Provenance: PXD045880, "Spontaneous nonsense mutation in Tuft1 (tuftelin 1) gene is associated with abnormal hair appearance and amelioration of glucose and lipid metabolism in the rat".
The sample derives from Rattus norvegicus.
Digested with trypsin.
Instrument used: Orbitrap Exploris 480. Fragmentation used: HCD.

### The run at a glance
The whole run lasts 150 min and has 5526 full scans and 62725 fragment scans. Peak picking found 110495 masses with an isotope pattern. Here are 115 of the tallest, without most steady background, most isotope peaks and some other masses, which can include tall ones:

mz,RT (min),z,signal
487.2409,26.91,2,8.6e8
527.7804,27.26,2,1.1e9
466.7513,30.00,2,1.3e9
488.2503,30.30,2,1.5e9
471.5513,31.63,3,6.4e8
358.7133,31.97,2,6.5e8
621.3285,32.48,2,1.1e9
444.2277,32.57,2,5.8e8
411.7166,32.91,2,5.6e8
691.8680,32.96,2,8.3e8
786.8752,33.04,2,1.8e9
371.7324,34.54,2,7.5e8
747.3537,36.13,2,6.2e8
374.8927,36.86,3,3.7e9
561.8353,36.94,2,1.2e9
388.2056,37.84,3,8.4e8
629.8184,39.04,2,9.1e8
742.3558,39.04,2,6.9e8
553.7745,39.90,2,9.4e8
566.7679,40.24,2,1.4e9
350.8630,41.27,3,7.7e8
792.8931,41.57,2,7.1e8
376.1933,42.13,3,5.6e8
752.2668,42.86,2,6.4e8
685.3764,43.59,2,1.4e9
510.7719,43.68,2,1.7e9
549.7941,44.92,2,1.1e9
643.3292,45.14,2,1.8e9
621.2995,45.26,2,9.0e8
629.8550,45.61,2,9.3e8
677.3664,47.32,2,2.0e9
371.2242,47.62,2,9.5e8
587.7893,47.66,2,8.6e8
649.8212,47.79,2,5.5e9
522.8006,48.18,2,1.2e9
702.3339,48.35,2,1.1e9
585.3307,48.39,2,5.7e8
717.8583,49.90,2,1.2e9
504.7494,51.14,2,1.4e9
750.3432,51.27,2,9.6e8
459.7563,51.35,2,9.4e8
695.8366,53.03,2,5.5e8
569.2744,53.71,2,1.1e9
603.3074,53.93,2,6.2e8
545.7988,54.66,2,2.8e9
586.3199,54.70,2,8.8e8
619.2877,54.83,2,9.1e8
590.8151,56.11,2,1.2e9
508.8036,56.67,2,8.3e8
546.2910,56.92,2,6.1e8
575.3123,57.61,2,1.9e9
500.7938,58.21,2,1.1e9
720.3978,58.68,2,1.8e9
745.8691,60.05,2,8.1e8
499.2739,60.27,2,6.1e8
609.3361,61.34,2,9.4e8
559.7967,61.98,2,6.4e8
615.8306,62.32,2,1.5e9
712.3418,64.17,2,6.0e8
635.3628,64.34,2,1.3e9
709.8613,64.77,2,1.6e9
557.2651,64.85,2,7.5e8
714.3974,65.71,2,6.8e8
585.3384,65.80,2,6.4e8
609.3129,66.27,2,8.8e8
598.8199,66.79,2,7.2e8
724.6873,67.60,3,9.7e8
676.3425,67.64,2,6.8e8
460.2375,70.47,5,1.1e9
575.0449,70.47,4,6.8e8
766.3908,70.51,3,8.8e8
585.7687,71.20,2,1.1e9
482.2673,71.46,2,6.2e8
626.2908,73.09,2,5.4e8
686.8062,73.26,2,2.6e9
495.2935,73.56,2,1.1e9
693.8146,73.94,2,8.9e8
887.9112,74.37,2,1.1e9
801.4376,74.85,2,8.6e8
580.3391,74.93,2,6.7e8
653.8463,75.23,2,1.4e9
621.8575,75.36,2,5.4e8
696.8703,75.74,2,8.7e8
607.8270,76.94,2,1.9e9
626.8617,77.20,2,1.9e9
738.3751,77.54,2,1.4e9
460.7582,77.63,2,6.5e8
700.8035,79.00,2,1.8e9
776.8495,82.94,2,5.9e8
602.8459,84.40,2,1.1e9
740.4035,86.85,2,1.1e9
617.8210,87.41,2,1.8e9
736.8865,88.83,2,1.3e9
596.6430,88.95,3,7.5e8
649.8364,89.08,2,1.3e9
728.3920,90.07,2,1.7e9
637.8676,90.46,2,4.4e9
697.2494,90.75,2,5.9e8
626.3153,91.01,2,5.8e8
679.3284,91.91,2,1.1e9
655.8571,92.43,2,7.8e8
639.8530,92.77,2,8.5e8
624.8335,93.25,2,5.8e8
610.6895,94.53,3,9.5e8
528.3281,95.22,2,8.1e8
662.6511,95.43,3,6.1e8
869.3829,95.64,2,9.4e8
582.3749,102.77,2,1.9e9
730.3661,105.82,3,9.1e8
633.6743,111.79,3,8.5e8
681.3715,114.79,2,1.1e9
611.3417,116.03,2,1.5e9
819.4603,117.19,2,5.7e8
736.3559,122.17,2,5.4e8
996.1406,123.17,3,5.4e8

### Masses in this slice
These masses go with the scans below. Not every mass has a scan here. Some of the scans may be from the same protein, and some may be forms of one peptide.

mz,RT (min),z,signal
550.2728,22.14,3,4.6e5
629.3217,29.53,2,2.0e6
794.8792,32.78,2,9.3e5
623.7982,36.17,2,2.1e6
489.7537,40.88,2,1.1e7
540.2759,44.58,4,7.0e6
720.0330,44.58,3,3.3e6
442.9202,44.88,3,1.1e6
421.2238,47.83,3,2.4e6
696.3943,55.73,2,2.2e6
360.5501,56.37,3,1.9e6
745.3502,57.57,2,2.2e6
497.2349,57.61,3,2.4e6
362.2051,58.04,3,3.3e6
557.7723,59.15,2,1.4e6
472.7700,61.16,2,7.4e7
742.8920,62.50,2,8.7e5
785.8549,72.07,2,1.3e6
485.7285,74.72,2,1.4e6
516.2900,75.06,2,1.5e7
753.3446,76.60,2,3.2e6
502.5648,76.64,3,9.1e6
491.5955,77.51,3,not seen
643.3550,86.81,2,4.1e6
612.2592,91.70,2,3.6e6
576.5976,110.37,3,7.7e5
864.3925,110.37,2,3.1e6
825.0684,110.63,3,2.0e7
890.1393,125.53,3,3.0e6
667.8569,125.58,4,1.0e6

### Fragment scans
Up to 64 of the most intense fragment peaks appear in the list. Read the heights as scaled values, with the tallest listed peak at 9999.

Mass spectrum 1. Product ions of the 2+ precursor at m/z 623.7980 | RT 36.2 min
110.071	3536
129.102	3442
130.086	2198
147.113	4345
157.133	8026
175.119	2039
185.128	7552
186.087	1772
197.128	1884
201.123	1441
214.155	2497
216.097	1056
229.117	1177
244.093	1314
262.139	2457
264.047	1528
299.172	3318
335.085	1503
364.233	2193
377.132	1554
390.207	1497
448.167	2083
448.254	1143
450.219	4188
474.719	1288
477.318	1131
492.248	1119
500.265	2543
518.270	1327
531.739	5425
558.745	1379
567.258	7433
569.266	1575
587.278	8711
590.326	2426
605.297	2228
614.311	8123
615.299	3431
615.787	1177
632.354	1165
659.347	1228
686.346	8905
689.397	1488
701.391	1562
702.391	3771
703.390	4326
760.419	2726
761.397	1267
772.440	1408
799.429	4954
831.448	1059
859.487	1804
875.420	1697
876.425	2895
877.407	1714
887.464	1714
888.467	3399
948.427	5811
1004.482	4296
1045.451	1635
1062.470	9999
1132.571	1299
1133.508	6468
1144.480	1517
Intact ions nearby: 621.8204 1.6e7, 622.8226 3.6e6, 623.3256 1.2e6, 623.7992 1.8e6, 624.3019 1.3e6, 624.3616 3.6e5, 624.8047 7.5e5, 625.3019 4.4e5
Fragment matches: y1 (147.11); y2 (262.14); y4 (450.22); y5 (587.28); y6 (686.35); y7 (799.43); y8 (948.43); y8²⁺ (474.72); y9 (1062.47); y9²⁺ (531.74); y10 (1133.51); y10²⁺ (567.26); b2 (185.13); b3 (299.17); b4 (448.17); y1-H2O (129.10); y1-NH3 (130.09); y5-H2O (569.27); y9-NH3 (1045.45); y10-NH3²⁺ (558.75); a2 (157.13); internal-AN (186.09); internal-NC(+45.99) (264.05); internal-ANC(+45.99) (335.09); internal-NC(+45.99)I (377.13); Imm-H (110.07)
Ranked matches:
* IANC(+45.99)IVHSTDK | confident
From: Protein phosphatase 6, regulatory subunit 3 (Ppp6r3, A0ABK0LZ23)

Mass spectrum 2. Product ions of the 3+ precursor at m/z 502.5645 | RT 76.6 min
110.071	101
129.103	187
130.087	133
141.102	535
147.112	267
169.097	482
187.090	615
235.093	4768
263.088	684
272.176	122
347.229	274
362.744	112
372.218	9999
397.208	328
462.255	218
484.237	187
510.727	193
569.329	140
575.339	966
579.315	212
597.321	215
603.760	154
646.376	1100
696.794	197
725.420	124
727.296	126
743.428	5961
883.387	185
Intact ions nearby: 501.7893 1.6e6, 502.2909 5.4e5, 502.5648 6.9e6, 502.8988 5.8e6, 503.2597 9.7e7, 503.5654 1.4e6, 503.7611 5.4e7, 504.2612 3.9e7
Fragment matches: y6 (727.30); y8 (883.39); y9²⁺ (510.73); y11²⁺ (603.76); y12²⁺ (696.79); a2 (272.18); Imm-H (110.07)
Ranked matches:
* LWADHGVQAC(+45.99)FGR | probable
From: Guanine nucleotide-binding protein G(i) subunit alpha-2 (Gnai2, P04897)

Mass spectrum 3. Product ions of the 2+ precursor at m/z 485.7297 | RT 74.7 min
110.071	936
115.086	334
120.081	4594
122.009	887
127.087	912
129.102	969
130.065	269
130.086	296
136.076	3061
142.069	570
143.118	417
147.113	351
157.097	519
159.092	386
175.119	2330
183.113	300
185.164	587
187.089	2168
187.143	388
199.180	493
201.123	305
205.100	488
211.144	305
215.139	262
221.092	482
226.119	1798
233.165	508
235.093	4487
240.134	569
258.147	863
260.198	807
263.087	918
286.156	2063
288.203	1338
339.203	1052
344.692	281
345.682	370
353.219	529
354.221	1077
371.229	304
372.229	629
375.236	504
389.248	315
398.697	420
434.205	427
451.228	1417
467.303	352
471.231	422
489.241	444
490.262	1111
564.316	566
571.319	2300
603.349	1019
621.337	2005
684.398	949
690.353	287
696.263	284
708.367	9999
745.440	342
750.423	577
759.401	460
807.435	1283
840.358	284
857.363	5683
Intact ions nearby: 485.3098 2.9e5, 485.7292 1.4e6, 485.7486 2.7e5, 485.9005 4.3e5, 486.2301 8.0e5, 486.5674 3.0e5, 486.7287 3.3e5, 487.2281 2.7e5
Fragment matches: y1 (175.12); y3 (451.23); y4 (564.32); y5 (621.34); y6 (708.37); y7 (857.36); b2 (263.09); y2-H2O (286.16); y3-NH3 (434.21); y6-H2O (690.35); y6-H2O²⁺ (345.68); a2 (235.09); Imm-F (120.08)
Ranked matches:
* LC(+45.99)SGLFER | confident
From: Kinesin family member 13B (Kif13b, A0ABK0LK29)
Another precursor seems to contribute: YGFIDLSR/2 at m/z 485.75, with b2 (221.09); y3 (375.24); y4 (490.26); y5 (603.35); y7 (807.44)

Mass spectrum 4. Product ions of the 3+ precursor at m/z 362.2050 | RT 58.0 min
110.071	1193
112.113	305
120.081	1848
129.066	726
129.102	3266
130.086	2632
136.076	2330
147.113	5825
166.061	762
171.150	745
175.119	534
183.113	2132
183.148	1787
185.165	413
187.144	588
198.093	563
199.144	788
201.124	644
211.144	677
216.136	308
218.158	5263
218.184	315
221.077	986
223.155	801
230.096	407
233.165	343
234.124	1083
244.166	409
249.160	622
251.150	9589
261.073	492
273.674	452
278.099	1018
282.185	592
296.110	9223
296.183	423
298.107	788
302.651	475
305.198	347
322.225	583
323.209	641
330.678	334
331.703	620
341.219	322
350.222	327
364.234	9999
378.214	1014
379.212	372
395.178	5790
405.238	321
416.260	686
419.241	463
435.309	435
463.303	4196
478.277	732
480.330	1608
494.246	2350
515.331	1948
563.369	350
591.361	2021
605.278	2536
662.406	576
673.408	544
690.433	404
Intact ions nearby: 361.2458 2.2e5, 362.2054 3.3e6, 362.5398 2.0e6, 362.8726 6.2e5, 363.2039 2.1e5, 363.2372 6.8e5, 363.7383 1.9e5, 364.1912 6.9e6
Fragment matches: y1 (147.11); y2 (296.11); y3 (395.18); y3²⁺ (198.09); y4 (494.25); b2 (251.15); b3 (364.23); b4 (463.30); b5 (591.36); b5²⁺ (296.18); b6 (690.43); y1-H2O (129.10); y1-NH3 (130.09); y2-H2O (278.10); y5-NH3 (605.28); b6-NH3 (673.41); a2 (223.16); a4 (435.31); a5 (563.37); internal-VV-CO (171.15); internal-VV (199.14); internal-IVQ (341.22); internal-HIVQ (478.28); Imm-H (110.07)
Ranked matches:
* LHIVQVVC(+45.99)K | confident
From: Chloride intracellular channel protein 1 (Clic1, Q6MG61)

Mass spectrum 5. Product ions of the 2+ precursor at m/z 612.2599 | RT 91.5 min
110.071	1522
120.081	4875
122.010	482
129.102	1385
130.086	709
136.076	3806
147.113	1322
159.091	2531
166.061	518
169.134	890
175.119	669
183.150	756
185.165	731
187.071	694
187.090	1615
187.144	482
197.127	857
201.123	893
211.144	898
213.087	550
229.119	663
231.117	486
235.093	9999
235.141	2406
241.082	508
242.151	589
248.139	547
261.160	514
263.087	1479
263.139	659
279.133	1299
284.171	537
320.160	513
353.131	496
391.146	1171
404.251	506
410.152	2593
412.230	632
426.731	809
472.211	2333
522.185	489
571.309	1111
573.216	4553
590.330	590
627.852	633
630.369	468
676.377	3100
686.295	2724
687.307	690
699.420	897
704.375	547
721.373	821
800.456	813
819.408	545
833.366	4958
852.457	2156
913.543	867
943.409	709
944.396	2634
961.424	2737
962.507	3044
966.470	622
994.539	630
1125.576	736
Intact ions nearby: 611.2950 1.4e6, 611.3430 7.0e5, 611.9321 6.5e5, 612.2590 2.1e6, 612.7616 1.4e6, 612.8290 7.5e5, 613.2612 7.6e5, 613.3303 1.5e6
Fragment matches: y1 (147.11); y3 (353.13); y4 (410.15); y5 (573.22); y6 (686.30); y7 (833.37); y8 (961.42); b2 (263.09); b3 (391.15); y1-H2O (129.10); y1-NH3 (130.09); y8-NH3 (944.40); a1 (122.01); a2 (235.09); internal-IQ (242.15); internal-FI (261.16); Imm-F (120.08); Imm-Y (136.08)
Ranked matches:
* C(+45.99)IQFIYGGC(+45.99)K | confident
From: Protein AMBP (Ambp, Q64240)

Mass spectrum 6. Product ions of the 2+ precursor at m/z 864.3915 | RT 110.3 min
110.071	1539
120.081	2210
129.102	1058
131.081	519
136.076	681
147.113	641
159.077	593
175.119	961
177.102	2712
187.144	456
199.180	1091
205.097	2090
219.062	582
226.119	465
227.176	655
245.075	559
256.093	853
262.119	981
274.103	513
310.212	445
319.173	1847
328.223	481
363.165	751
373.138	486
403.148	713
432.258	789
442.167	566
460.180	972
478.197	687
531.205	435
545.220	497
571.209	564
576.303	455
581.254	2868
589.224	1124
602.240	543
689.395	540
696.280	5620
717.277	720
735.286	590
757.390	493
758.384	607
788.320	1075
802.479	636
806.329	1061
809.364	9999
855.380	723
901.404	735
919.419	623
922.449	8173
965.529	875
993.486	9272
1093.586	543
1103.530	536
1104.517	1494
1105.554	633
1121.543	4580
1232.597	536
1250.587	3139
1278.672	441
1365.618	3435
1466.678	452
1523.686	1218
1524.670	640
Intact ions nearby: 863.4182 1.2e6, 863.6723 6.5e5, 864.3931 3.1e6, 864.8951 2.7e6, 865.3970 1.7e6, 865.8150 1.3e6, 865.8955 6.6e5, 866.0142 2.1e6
Fragment matches: y1 (175.12); y3 (319.17); y4 (432.26); y5 (581.25); y6 (696.28); y7 (809.36); y8 (922.45); y9 (993.49); y10 (1121.54); y11 (1250.59); y12 (1365.62); y13 (1466.68); y14 (1523.69); b2 (205.10); b3 (262.12); b4 (363.17); b5 (478.20); b8 (806.33); b9 (919.42); y10-H2O (1103.53); y10-NH3 (1104.52); b5-H2O (460.18); b6-H2O (589.22); b7-H2O (717.28); b8-H2O (788.32); b9-H2O (901.40); a2 (177.10); prec-H2O²⁺ (855.38); internal-GT-CO (131.08); internal-GT (159.08); internal-II-CO (199.18); internal-II (227.18); internal-DE (245.08); internal-GTD-H2O (256.09); internal-GTD (274.10); internal-DEQ (373.14); internal-GTDE (403.15); Imm-F (120.08)
Ranked matches:
* GFGTDEQAIIDC(+45.99)LGSR | confident
From: Annexin (Anxa11, F7FLB7)

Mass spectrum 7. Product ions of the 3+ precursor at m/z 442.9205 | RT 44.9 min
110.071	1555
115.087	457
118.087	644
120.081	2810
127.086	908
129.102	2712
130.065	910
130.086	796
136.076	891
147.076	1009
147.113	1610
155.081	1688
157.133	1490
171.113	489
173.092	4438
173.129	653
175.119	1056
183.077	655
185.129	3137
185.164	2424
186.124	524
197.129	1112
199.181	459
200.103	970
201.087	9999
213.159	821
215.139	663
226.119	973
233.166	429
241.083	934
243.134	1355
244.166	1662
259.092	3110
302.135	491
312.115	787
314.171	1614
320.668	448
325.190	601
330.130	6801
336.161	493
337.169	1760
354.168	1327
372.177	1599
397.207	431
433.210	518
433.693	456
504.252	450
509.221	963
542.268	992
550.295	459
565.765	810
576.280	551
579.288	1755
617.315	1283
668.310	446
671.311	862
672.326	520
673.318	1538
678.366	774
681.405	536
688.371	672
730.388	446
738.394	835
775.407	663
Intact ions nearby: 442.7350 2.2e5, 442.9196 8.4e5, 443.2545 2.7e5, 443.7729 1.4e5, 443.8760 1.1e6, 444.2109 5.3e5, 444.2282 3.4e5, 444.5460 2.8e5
Fragment matches: y1 (147.11); y2 (244.17); y4 (504.25); y6 (688.37); y7 (775.41); y10²⁺ (550.30); y1-H2O (129.10); y1-NH3 (130.09)
Ranked matches:
* VKPQVSALEMPK | probable
From: Ethanolamine kinase 2 (Etnk2, D3ZRW8)

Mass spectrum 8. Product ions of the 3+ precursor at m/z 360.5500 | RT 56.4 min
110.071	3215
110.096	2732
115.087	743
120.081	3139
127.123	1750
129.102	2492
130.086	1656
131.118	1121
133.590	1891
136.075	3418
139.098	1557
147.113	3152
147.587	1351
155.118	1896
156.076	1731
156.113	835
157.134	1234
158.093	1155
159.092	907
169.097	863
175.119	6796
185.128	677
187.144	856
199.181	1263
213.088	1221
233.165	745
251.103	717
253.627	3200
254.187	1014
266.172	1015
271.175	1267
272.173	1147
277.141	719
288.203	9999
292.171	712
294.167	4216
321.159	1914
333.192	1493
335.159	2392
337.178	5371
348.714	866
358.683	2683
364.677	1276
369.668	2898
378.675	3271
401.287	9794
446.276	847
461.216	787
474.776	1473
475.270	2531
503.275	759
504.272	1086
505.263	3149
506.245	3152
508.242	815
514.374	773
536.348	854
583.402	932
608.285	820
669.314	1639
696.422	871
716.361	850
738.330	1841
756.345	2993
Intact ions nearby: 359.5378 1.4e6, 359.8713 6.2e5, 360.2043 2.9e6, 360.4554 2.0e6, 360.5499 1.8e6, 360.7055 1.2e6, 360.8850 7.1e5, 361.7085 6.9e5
Fragment matches: y1 (147.11); y2 (333.19); y3 (446.28); y4²⁺ (292.17); y5 (696.42); y5²⁺ (348.71); y1-H2O (129.10); y1-NH3 (130.09); y8-NH3²⁺ (475.27); Imm-H (110.07); Imm-W (159.09)
Ranked matches:
* IQAALHLWK | probable
From: Tetratricopeptide repeat protein 39B (Ttc39b, D3ZC96)

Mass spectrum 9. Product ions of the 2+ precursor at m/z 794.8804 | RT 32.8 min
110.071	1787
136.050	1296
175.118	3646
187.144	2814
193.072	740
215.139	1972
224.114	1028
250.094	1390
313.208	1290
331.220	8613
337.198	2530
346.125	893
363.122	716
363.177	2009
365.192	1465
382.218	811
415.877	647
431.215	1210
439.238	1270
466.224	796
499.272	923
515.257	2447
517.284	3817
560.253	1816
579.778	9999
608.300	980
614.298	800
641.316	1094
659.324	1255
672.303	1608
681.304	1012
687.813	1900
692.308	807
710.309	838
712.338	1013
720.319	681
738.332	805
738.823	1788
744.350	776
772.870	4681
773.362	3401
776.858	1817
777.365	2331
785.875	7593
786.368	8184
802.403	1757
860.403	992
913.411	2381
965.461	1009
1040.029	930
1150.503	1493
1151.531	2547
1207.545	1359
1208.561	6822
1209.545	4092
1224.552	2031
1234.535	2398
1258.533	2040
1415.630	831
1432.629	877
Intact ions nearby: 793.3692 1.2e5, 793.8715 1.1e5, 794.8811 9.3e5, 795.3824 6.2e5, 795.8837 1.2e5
Fragment matches: y1 (175.12); y2 (331.22); y4 (517.28); y9²⁺ (515.26); y10²⁺ (579.78); y12²⁺ (687.81); y13²⁺ (744.35); b2 (215.14); b4 (431.22); b5 (560.25); b6 (659.32); b7 (773.36); b8 (860.40); b12 (1258.53); y2-H2O (313.21); y4-H2O (499.27); y5-H2O (614.30); y6-NH3 (712.34); y8-NH3 (913.41); b6-H2O (641.32); a2 (187.14); prec-H2O²⁺ (785.88); prec-NH3²⁺ (786.37); internal-TDE (346.13)
Ranked matches:
* TLTDEVNSPDADRR | confident
From: SWI/SNF related, matrix associated, actin dependent regulator of chromatin, subfamily c, member 2 (Smarcc2, D4A510)

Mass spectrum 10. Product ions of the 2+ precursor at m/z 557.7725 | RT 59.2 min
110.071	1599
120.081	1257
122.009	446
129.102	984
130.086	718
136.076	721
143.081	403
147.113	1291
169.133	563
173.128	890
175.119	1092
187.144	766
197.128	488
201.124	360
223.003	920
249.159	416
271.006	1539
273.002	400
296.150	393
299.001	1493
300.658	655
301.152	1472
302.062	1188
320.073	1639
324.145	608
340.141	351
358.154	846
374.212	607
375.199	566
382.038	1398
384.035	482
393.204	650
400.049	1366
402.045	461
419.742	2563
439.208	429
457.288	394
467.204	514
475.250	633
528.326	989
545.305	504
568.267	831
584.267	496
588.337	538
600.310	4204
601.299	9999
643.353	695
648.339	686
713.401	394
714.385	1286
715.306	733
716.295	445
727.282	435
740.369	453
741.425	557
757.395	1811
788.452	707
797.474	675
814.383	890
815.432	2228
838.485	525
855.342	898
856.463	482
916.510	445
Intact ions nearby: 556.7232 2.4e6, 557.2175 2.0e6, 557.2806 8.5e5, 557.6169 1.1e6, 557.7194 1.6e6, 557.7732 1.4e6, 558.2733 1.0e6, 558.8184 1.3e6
Fragment matches: y1 (147.11); y5 (648.34); y6²⁺ (393.20); b4 (467.20); b6 (727.28); b7 (855.34); y1-H2O (129.10); y1-NH3 (130.09); a4 (439.21); Imm-H (110.07); Imm-F (120.08)
Ranked matches:
* (-17.03)-QAFHMEQLK | probable
From: SWI/SNF related, matrix associated, actin dependent regulator of chromatin, subfamily c, member 2 (Smarcc2, D4A510)
Another precursor seems to contribute: HWPFM(+15.99)VVNDAGRPK/3 at m/z 557.28, with b2 (324.15); y4 (457.29); y5 (528.33); b4 (568.27); y6 (643.35); b5 (715.31); y7 (757.40); y8 (856.46)

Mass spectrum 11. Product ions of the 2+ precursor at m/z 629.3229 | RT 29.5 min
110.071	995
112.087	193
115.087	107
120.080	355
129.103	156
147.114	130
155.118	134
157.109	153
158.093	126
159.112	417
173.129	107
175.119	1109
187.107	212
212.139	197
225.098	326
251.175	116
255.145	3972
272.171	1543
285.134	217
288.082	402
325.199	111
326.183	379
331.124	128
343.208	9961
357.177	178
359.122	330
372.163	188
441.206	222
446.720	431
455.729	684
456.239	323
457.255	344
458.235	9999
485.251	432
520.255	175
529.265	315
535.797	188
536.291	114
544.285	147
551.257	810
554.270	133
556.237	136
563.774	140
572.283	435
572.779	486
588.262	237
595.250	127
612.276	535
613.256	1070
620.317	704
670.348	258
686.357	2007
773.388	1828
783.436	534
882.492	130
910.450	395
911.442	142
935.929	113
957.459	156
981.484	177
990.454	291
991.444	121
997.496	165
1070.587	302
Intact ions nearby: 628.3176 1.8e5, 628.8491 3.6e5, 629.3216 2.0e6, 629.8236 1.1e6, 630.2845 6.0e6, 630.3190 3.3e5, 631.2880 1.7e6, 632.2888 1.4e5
Fragment matches: y1 (175.12); y6 (686.36); y7 (773.39); y8 (910.45); y8²⁺ (455.73); y9²⁺ (529.27); y10²⁺ (572.78); b4 (485.25); b5 (572.28); y1-H2O (157.11); y1-NH3 (158.09); y8-H2O²⁺ (446.72); y9-H2O²⁺ (520.26); y10-H2O²⁺ (563.77); b5-H2O (554.27); a2 (173.13); a4 (457.26); a5 (544.29); prec-H2O²⁺ (620.32); Imm-H (110.07); Imm-R-NH3 (112.09); Imm-F (120.08)
Ranked matches:
* LSFHSPSAQQR | confident
From: Kinesin family member 13B (Kif13b, A0ABK0LK29)

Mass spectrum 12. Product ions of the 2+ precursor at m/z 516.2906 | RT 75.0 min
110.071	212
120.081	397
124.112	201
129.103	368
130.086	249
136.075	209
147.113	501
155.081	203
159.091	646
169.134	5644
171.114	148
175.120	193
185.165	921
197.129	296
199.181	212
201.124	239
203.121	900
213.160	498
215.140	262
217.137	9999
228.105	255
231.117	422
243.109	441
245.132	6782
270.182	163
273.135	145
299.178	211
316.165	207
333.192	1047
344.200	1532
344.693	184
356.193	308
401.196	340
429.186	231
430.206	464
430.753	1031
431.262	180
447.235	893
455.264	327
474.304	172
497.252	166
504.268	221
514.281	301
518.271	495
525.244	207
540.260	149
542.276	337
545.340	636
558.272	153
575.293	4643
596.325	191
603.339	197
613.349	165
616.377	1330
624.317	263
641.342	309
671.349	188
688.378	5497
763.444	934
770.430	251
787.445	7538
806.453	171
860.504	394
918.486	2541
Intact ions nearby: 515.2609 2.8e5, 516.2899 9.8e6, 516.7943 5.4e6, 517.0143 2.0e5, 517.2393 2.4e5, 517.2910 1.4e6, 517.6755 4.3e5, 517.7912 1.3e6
Fragment matches: y1 (147.11); y2 (333.19); y3 (447.24); y4 (518.27); y5 (575.29); y6 (688.38); y6²⁺ (344.69); y7 (787.45); y8 (918.49); b2 (245.13); b3 (344.20); y1-H2O (129.10); y1-NH3 (130.09); y2-NH3 (316.17); y3-NH3 (430.21); y5-NH3 (558.27); y6-NH3 (671.35); a2 (217.14); internal-LG (171.11); internal-VL-CO (185.17); internal-MV-CO (203.12); internal-VL (213.16); internal-MV (231.12); internal-GAN (243.11); internal-VLG (270.18); internal-LGAN (356.19); internal-GANW (429.19); Imm-W (159.09)
Ranked matches:
* IMVLGANWK | confident
From: SEC14-like protein 2 (Sec14l2, Q99MS0)

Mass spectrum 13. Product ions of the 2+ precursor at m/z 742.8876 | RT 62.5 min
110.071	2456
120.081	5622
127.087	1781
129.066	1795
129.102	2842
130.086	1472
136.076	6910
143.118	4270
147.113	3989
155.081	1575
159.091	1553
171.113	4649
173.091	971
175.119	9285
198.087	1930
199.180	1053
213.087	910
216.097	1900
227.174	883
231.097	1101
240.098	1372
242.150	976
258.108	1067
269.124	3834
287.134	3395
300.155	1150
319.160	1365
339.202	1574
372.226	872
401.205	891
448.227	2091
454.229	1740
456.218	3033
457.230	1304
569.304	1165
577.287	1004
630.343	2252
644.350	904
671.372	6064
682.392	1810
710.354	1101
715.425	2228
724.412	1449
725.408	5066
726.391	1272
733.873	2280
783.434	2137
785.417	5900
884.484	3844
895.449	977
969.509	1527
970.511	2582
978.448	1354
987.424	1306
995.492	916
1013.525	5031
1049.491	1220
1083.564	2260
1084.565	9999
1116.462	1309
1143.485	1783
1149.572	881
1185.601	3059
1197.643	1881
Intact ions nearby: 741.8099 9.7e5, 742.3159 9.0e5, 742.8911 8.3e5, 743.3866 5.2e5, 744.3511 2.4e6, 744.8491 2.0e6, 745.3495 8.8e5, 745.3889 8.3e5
Fragment matches: y1 (147.11); y6 (671.37); y7 (785.42); y8 (884.48); y9 (1013.53); y10 (1084.57); y11 (1185.60); b2 (171.11); b3 (300.16); b4 (401.21); y1-H2O (129.10); y1-NH3 (130.09); b5-H2O (454.23); a2 (143.12); prec-H2O²⁺ (733.87)
Ranked matches:
* GLETAEVNPENLAK | confident
From: Zinc finger ZZ-type and EF-hand domain containing 1 (Zzef1, D3ZG78)

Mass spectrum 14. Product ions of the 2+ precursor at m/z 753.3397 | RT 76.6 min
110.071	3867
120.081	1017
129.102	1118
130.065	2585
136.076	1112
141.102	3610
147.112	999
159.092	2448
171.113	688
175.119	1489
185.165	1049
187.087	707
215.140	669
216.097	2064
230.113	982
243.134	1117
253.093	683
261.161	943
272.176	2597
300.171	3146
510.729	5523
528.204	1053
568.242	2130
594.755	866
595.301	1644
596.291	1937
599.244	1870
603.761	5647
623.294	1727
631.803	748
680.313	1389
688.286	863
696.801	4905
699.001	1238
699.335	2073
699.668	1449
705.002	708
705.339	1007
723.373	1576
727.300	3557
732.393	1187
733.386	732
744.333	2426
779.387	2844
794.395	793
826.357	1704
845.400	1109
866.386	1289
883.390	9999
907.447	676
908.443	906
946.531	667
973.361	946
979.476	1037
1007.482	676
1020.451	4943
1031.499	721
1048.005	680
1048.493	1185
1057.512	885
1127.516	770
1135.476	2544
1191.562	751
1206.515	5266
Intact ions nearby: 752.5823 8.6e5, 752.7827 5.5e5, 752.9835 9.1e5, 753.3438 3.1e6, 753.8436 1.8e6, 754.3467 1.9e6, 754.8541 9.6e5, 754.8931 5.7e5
The same neutral mass as scan 2, in a different charge state and at about the same time. Recurring here: that scan's y6, y8, y9²⁺, y11²⁺ and y12²⁺.
Fragment matches: y1 (175.12); y4 (528.20); y5 (599.24); y6 (727.30); y8 (883.39); y9 (1020.45); y9²⁺ (510.73); y10 (1135.48); y10²⁺ (568.24); y11 (1206.52); y11²⁺ (603.76); y12²⁺ (696.80); b2 (300.17); b5 (623.29); b6 (680.31); b7 (779.39); b8 (907.45); y11-H2O²⁺ (594.76); y12-NH3²⁺ (688.29); a2 (272.18); a5 (595.30); prec-H2O²⁺ (744.33); internal-DH (253.09); Imm-H (110.07); Imm-F (120.08); Imm-W (159.09)
Ranked matches:
* LWADHGVQAC(+45.99)FGR | confident
From: Guanine nucleotide-binding protein G(i) subunit alpha-2 (Gnai2, P04897)

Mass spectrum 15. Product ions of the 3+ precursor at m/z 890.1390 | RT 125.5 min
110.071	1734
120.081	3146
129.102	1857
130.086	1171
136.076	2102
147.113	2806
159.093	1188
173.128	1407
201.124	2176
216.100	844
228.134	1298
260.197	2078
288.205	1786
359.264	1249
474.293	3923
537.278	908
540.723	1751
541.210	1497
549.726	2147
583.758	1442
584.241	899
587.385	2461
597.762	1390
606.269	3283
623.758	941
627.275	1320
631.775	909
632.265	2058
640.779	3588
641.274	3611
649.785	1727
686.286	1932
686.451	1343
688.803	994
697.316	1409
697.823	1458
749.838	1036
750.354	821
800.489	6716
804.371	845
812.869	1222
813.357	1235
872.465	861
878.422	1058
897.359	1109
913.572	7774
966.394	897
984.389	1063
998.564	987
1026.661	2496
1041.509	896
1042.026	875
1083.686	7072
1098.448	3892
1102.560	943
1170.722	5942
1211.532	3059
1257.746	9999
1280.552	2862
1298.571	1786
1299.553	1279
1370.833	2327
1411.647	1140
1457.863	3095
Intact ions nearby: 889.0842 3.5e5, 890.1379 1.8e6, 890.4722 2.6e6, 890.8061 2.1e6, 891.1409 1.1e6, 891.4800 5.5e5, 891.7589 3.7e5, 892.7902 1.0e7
Fragment matches: y1 (147.11); y2 (260.20); y3 (359.26); y4 (474.29); y5 (587.39); y6 (686.45); y7 (800.49); y8 (913.57); y9 (1026.66); y10 (1083.69); y11 (1170.72); y12 (1257.75); y13 (1370.83); y14 (1457.86); b3 (216.10); b6 (537.28); b7 (686.29); b9 (897.36); b10 (984.39); b11 (1098.45); b11²⁺ (549.73); b12 (1211.53); b12²⁺ (606.27); b13 (1298.57); b13²⁺ (649.79); b14 (1411.65); b15²⁺ (749.84); b18²⁺ (878.42); b21²⁺ (1041.51); y1-H2O (129.10); y1-NH3 (130.09); b10-H2O (966.39); b11-H2O²⁺ (540.72); b11-NH3²⁺ (541.21); b12-NH3²⁺ (597.76); b13-H2O (1280.55); b13-H2O²⁺ (640.78); b13-NH3²⁺ (641.27); b14-H2O²⁺ (697.32); b14-NH3²⁺ (697.82); b17-H2O²⁺ (812.87); b17-NH3²⁺ (813.36); internal-SI-CO (173.13); internal-SI (201.12); internal-NL (228.13); Imm-H (110.07)
Ranked matches:
* GASIAHC(+45.99)PNSNLSLSSGLLNVLDVLK | confident
From: Guanine deaminase (Gda, Q9WTT6)

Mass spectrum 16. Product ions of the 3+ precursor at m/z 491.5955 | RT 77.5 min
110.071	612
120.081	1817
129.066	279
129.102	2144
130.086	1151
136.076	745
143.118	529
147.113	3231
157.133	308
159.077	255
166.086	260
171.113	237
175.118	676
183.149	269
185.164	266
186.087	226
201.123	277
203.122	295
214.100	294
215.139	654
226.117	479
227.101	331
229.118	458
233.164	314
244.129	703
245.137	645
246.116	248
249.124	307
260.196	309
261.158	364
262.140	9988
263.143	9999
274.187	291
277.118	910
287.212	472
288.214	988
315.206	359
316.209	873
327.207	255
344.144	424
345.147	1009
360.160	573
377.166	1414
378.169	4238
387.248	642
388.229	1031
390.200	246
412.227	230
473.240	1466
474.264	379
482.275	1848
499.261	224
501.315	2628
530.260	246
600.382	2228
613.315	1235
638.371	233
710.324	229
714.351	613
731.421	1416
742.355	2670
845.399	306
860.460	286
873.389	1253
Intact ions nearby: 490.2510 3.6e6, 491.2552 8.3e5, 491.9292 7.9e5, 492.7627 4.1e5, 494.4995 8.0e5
Fragment matches: y1 (175.12); y2 (274.19); y3 (388.23); y4 (501.32); y5 (600.38); y6 (731.42); y7 (860.46); b4 (482.28); b5 (613.32); b6 (742.36); b7 (873.39); a7 (845.40); internal-EMV (360.16); internal-EMVI (473.24)
Ranked matches:
* RLPDMEMVINVR | confident
From: Protein O-glucosyltransferase 1 (Poglut1, G3V9D0)

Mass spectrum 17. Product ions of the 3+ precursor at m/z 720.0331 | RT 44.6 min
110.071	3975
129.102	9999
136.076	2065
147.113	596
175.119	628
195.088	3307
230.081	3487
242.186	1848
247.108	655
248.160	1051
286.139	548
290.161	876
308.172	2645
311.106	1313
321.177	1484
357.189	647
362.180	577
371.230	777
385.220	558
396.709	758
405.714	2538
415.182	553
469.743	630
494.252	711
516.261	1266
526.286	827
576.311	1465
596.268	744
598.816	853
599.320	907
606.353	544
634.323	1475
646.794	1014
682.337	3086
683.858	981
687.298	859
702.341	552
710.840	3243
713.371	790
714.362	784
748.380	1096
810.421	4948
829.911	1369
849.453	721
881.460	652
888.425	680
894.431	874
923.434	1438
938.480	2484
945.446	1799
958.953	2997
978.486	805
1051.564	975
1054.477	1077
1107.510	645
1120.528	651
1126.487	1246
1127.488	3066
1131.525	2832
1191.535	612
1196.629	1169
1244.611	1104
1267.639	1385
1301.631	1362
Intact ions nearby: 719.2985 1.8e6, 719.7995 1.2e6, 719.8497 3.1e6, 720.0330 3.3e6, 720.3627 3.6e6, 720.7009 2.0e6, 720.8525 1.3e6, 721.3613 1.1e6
Fragment matches: y1 (175.12); y6 (576.31); y7 (713.37); y7²⁺ (357.19); y8 (810.42); y8²⁺ (405.71); y9 (881.46); y10 (938.48); y10²⁺ (469.74); y11 (1051.56); y11²⁺ (526.29); y13 (1267.64); y13²⁺ (634.32); y14²⁺ (683.86); y15²⁺ (748.38); y16²⁺ (829.91); y17²⁺ (894.43); y18²⁺ (958.95); y19³⁺ (682.34); b2 (242.19); b3 (371.23); b8 (978.49); y8-H2O²⁺ (396.71); prec-NH3³⁺ (714.36); Imm-H (110.07); Imm-Y (136.08)
Ranked matches:
* IKEEYEVSELGAPHGSASVR | confident
From: Interferon-induced transmembrane protein 3 (ifitm3, P26376)

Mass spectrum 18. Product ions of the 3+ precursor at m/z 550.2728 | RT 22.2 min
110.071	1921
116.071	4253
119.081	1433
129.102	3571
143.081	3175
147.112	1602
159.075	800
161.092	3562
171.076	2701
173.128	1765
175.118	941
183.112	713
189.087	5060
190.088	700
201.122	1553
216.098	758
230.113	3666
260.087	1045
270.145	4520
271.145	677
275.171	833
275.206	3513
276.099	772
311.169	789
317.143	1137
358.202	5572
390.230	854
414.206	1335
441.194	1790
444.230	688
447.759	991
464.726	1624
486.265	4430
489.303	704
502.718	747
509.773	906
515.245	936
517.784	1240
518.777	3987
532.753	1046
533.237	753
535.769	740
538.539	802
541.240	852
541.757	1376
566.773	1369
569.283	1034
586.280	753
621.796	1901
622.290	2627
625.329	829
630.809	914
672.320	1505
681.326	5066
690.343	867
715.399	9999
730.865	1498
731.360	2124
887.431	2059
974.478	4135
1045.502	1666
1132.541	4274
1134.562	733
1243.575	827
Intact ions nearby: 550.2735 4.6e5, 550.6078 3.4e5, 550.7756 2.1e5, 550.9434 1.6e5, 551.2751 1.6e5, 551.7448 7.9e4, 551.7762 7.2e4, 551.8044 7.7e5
Fragment matches: y1 (147.11); y2 (275.21); y3 (390.23); y4 (489.30); y6 (715.40); y6²⁺ (358.20); y8 (887.43); y8²⁺ (444.23); y9 (974.48); y10 (1045.50); y11 (1132.54); y11²⁺ (566.77); y12²⁺ (630.81); y13²⁺ (681.33); y14²⁺ (730.87); b2 (189.09); y1-H2O (129.10); y12-NH3 (1243.58); y12-H2O²⁺ (621.80); y12-NH3²⁺ (622.29); y13-H2O²⁺ (672.32); b2-H2O (171.08); b3-H2O (270.15); b6-H2O (586.28); a2 (161.09); internal-SA (159.08); internal-TV-CO (173.13); internal-TV-H2O (183.11); internal-TV (201.12); internal-QS (216.10); internal-TQ (230.11); internal-SGD (260.09); internal-TQS (317.14); internal-DPEV (441.19); b2 13C (190.09)
Ranked matches:
* STVTQSASGDPEVDKK | confident
From: Eukaryotic translation initiation factor 2A (Eif2a, A0A8I6GH40)

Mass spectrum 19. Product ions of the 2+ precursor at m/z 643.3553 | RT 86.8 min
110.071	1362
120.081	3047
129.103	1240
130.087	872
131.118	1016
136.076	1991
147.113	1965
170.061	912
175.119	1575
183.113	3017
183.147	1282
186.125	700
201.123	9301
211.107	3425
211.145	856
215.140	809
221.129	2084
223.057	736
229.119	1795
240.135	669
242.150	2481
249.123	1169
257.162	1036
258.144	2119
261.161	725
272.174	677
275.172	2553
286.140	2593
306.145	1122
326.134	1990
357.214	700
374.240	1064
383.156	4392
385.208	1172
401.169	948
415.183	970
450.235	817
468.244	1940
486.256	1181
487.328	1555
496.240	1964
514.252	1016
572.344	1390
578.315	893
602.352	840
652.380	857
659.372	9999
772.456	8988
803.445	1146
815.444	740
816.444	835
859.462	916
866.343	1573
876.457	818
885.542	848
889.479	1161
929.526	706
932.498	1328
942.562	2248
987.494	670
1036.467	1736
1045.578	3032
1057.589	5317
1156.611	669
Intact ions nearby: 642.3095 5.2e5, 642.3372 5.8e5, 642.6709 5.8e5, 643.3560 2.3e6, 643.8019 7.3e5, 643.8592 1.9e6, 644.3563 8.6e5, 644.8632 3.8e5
Fragment matches: y1 (147.11); y2 (275.17); y3 (374.24); y4 (487.33); y5 (602.35); y6 (659.37); y7 (772.46); y8 (885.54); y9 (942.56); y10 (1057.59); b2 (229.12); b4 (401.17); b5 (514.25); y1-H2O (129.10); y1-NH3 (130.09); y2-H2O (257.16); y2-NH3 (258.14); y3-NH3 (357.21); b2-H2O (211.11); b3-H2O (326.13); b4-H2O (383.16); b5-H2O (496.24); a2 (201.12); a5 (486.26); internal-DGL (286.14); internal-VDGL (385.21)
Ranked matches:
* EVDGLIGDLVQK | confident
From: bis(5'-adenosyl)-triphosphatase (Enpp4, A0ABK0LW61)

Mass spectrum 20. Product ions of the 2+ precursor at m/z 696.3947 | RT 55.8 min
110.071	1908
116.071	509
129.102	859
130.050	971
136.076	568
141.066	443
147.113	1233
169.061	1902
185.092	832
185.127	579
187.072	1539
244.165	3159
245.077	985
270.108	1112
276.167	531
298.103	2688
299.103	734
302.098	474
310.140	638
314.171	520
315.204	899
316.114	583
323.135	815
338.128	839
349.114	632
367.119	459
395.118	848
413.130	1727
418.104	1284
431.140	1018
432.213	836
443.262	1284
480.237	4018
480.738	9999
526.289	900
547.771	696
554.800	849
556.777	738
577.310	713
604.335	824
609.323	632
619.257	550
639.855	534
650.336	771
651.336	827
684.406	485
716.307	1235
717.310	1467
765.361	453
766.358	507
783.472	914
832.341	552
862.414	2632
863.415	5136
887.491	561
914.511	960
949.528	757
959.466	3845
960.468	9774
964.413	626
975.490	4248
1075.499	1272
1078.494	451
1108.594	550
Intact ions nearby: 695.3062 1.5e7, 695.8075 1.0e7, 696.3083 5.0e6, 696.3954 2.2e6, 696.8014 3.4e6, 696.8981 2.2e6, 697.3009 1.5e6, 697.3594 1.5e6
Fragment matches: y1 (147.11); y5 (443.26); y7 (684.41); y8 (783.47); y9 (914.51); y10²⁺ (526.29); y11 (1108.59); y11²⁺ (554.80); y12²⁺ (604.34); y13²⁺ (639.86); b2 (185.13); b6 (609.32); b9 (949.53); y1-H2O (129.10); Imm-H (110.07)
Ranked matches:
* LAVGHMVQLPAGAK | probable
From: Lanosterol 14-alpha demethylase (Cyp51a1, Q64654)
Another precursor seems to contribute: EGEDPPDGFMAPK/2 at m/z 695.31, with b2 (187.07); y2 (244.17); y3 (315.20); b3 (316.11); b4 (431.14); y6 (650.34); y7 (765.36); y8 (862.41); y9 (959.47)

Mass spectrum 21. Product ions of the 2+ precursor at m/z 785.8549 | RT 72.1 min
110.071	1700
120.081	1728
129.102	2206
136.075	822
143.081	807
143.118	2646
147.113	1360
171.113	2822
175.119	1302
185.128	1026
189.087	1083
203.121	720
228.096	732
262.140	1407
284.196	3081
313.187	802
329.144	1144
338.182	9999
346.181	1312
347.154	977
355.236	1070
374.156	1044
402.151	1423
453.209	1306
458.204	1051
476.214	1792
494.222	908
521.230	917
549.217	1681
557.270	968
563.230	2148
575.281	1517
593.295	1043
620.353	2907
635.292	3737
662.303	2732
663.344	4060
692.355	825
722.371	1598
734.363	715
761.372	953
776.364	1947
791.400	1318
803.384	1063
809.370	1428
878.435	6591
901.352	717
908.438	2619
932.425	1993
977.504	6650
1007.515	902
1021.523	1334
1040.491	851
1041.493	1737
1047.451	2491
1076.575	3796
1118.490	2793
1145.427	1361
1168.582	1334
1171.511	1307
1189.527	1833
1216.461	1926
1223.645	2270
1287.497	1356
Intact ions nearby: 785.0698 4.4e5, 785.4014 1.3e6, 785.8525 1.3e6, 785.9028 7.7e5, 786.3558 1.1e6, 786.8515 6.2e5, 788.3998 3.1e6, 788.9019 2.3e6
Fragment matches: y1 (175.12); y6 (620.35); y10 (1171.51); b2 (171.11); a2 (143.12)
Ranked matches:
* AVASASC(+45.99)WEPPGPPR | probable
From: Ethanolamine kinase 2 (Etnk2, D3ZRW8)

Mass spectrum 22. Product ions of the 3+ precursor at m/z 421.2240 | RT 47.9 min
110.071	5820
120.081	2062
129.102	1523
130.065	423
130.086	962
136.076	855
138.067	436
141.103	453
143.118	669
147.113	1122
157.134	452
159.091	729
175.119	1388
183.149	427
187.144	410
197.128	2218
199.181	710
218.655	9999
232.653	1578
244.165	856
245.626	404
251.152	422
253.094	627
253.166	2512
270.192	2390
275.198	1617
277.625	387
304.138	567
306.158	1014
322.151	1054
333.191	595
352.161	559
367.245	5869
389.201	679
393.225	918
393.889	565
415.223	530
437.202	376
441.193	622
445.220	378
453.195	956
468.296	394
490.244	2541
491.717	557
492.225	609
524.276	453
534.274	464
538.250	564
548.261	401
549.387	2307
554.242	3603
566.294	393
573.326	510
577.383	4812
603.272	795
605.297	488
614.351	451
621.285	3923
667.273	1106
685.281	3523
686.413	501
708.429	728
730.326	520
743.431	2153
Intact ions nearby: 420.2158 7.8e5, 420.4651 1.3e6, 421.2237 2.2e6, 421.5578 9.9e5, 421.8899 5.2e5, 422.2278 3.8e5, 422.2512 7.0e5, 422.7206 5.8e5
Fragment matches: y1 (175.12); y2 (306.16); y3 (453.20); y4 (554.24); y4²⁺ (277.63); y5 (685.28); b2 (270.19); b3 (367.25); b4²⁺ (232.65); b5 (577.38); b6 (708.43); y4-CH4SO (490.24); y4-CH4SO²⁺ (245.63); y5-CH4SO (621.29); y5-H2O (667.27); b2-NH3 (253.17); a5 (549.39); prec-H2O³⁺ (415.22)
Ranked matches:
* LRPPIMTM(+15.99)MR | likely
* LRPPIMTMM(+15.99)R | unlikely
The site of the modification is ambiguous.
From: Lanosterol 14-alpha demethylase (Cyp51a1, Q64654)

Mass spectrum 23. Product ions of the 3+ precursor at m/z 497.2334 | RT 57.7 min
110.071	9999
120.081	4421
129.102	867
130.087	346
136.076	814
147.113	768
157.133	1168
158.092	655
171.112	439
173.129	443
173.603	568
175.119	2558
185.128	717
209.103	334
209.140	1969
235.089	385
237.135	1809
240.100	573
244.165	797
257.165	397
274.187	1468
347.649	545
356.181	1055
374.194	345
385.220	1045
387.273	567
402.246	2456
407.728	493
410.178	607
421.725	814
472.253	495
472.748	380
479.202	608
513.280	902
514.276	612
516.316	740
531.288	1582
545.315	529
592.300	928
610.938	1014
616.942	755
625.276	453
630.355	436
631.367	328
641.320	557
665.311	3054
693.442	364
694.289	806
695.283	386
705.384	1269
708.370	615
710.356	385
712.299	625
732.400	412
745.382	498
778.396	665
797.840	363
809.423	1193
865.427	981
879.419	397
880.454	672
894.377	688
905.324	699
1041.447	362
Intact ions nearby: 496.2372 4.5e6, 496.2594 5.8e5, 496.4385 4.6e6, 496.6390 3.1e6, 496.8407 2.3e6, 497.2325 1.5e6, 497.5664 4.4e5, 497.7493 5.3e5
Fragment matches: y1 (175.12); y2 (274.19); y3 (387.27); y4 (516.32); y5 (665.31); y6 (778.40); y7 (865.43); b4 (410.18); b6 (625.28); b7 (712.30); y1-NH3 (158.09); y2-NH3 (257.17); b5-H2O (479.20); b5-H2O²⁺ (240.10); b7-H2O (694.29); b7-H2O²⁺ (347.65); Imm-H (110.07)
Ranked matches:
* HSNASQSLC(+45.99)EIVR | confident
From: Protein phosphatase 6, regulatory subunit 3 (Ppp6r3, A0ABK0LZ23)
Another precursor seems to contribute: LATYGMLPK/2 at m/z 497.28, with y1 (147.11); b2 (185.13); y2 (244.17); y5 (545.32); y6 (708.37); y7 (809.42); y8 (880.45)

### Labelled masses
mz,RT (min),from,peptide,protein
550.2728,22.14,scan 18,STVTQSASGDPEVDKK,Eif2a
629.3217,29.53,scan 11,LSFHSPSAQQR,Kif13b
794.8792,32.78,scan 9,TLTDEVNSPDADRR,Smarcc2
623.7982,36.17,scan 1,IANC(+45.99)IVHSTDK,Ppp6r3
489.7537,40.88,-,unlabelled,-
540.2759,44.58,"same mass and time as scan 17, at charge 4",IKEEYEVSELGAPHGSASVR,ifitm3
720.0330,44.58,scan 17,IKEEYEVSELGAPHGSASVR,ifitm3
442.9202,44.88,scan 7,VKPQVSALEMPK,Etnk2
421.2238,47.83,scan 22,LRPPIMTM(+15.99)MR (site uncertain),Cyp51a1
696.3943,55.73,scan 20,LAVGHMVQLPAGAK,Cyp51a1
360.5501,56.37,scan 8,IQAALHLWK,Ttc39b
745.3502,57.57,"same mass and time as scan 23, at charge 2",HSNASQSLC(+45.99)EIVR,Ppp6r3
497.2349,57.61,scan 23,HSNASQSLC(+45.99)EIVR,Ppp6r3
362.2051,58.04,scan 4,LHIVQVVC(+45.99)K,Clic1
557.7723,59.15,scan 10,(-17.03)-QAFHMEQLK,Smarcc2
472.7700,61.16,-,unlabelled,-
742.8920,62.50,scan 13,GLETAEVNPENLAK,Zzef1
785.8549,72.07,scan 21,AVASASC(+45.99)WEPPGPPR,Etnk2
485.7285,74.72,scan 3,LC(+45.99)SGLFER,Kif13b
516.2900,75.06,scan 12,IMVLGANWK,Sec14l2
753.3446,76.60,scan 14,LWADHGVQAC(+45.99)FGR,Gnai2
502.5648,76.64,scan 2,LWADHGVQAC(+45.99)FGR,Gnai2
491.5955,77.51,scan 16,RLPDMEMVINVR,Poglut1
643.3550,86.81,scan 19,EVDGLIGDLVQK,Enpp4
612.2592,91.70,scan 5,C(+45.99)IQFIYGGC(+45.99)K,Ambp
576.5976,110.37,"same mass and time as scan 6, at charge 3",GFGTDEQAIIDC(+45.99)LGSR,Anxa11
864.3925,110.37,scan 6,GFGTDEQAIIDC(+45.99)LGSR,Anxa11
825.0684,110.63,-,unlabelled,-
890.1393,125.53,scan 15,GASIAHC(+45.99)PNSNLSLSSGLLNVLDVLK,Gda
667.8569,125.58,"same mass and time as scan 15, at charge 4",GASIAHC(+45.99)PNSNLSLSSGLLNVLDVLK,Gda

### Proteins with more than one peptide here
- Scans 1 and 23: 2 peptides of Protein phosphatase 6, regulatory subunit 3 (Ppp6r3, A0ABK0LZ23). These scans cover residues 208-220 and 464-474 of its 879 residues.
- Scans 3 and 11: 2 peptides of Kinesin family member 13B (Kif13b, A0ABK0LK29). These scans cover residues 200-207 and 731-741 of its 1917 residues.
- Scans 7 and 21: 2 peptides of Ethanolamine kinase 2 (Etnk2, D3ZRW8). These scans cover residues 33-47 and 374-385 of its 385 residues.
- Scans 9 and 10: 2 peptides of SWI/SNF related, matrix associated, actin dependent regulator of chromatin, subfamily c, member 2 (Smarcc2, D4A510). These scans cover residues 276-289 and 963-971 of its 1247 residues.
- Scans 20 and 22: 2 peptides of Lanosterol 14-alpha demethylase (Cyp51a1, Q64654). These scans cover residues 46-59 and 373-382 of its 503 residues.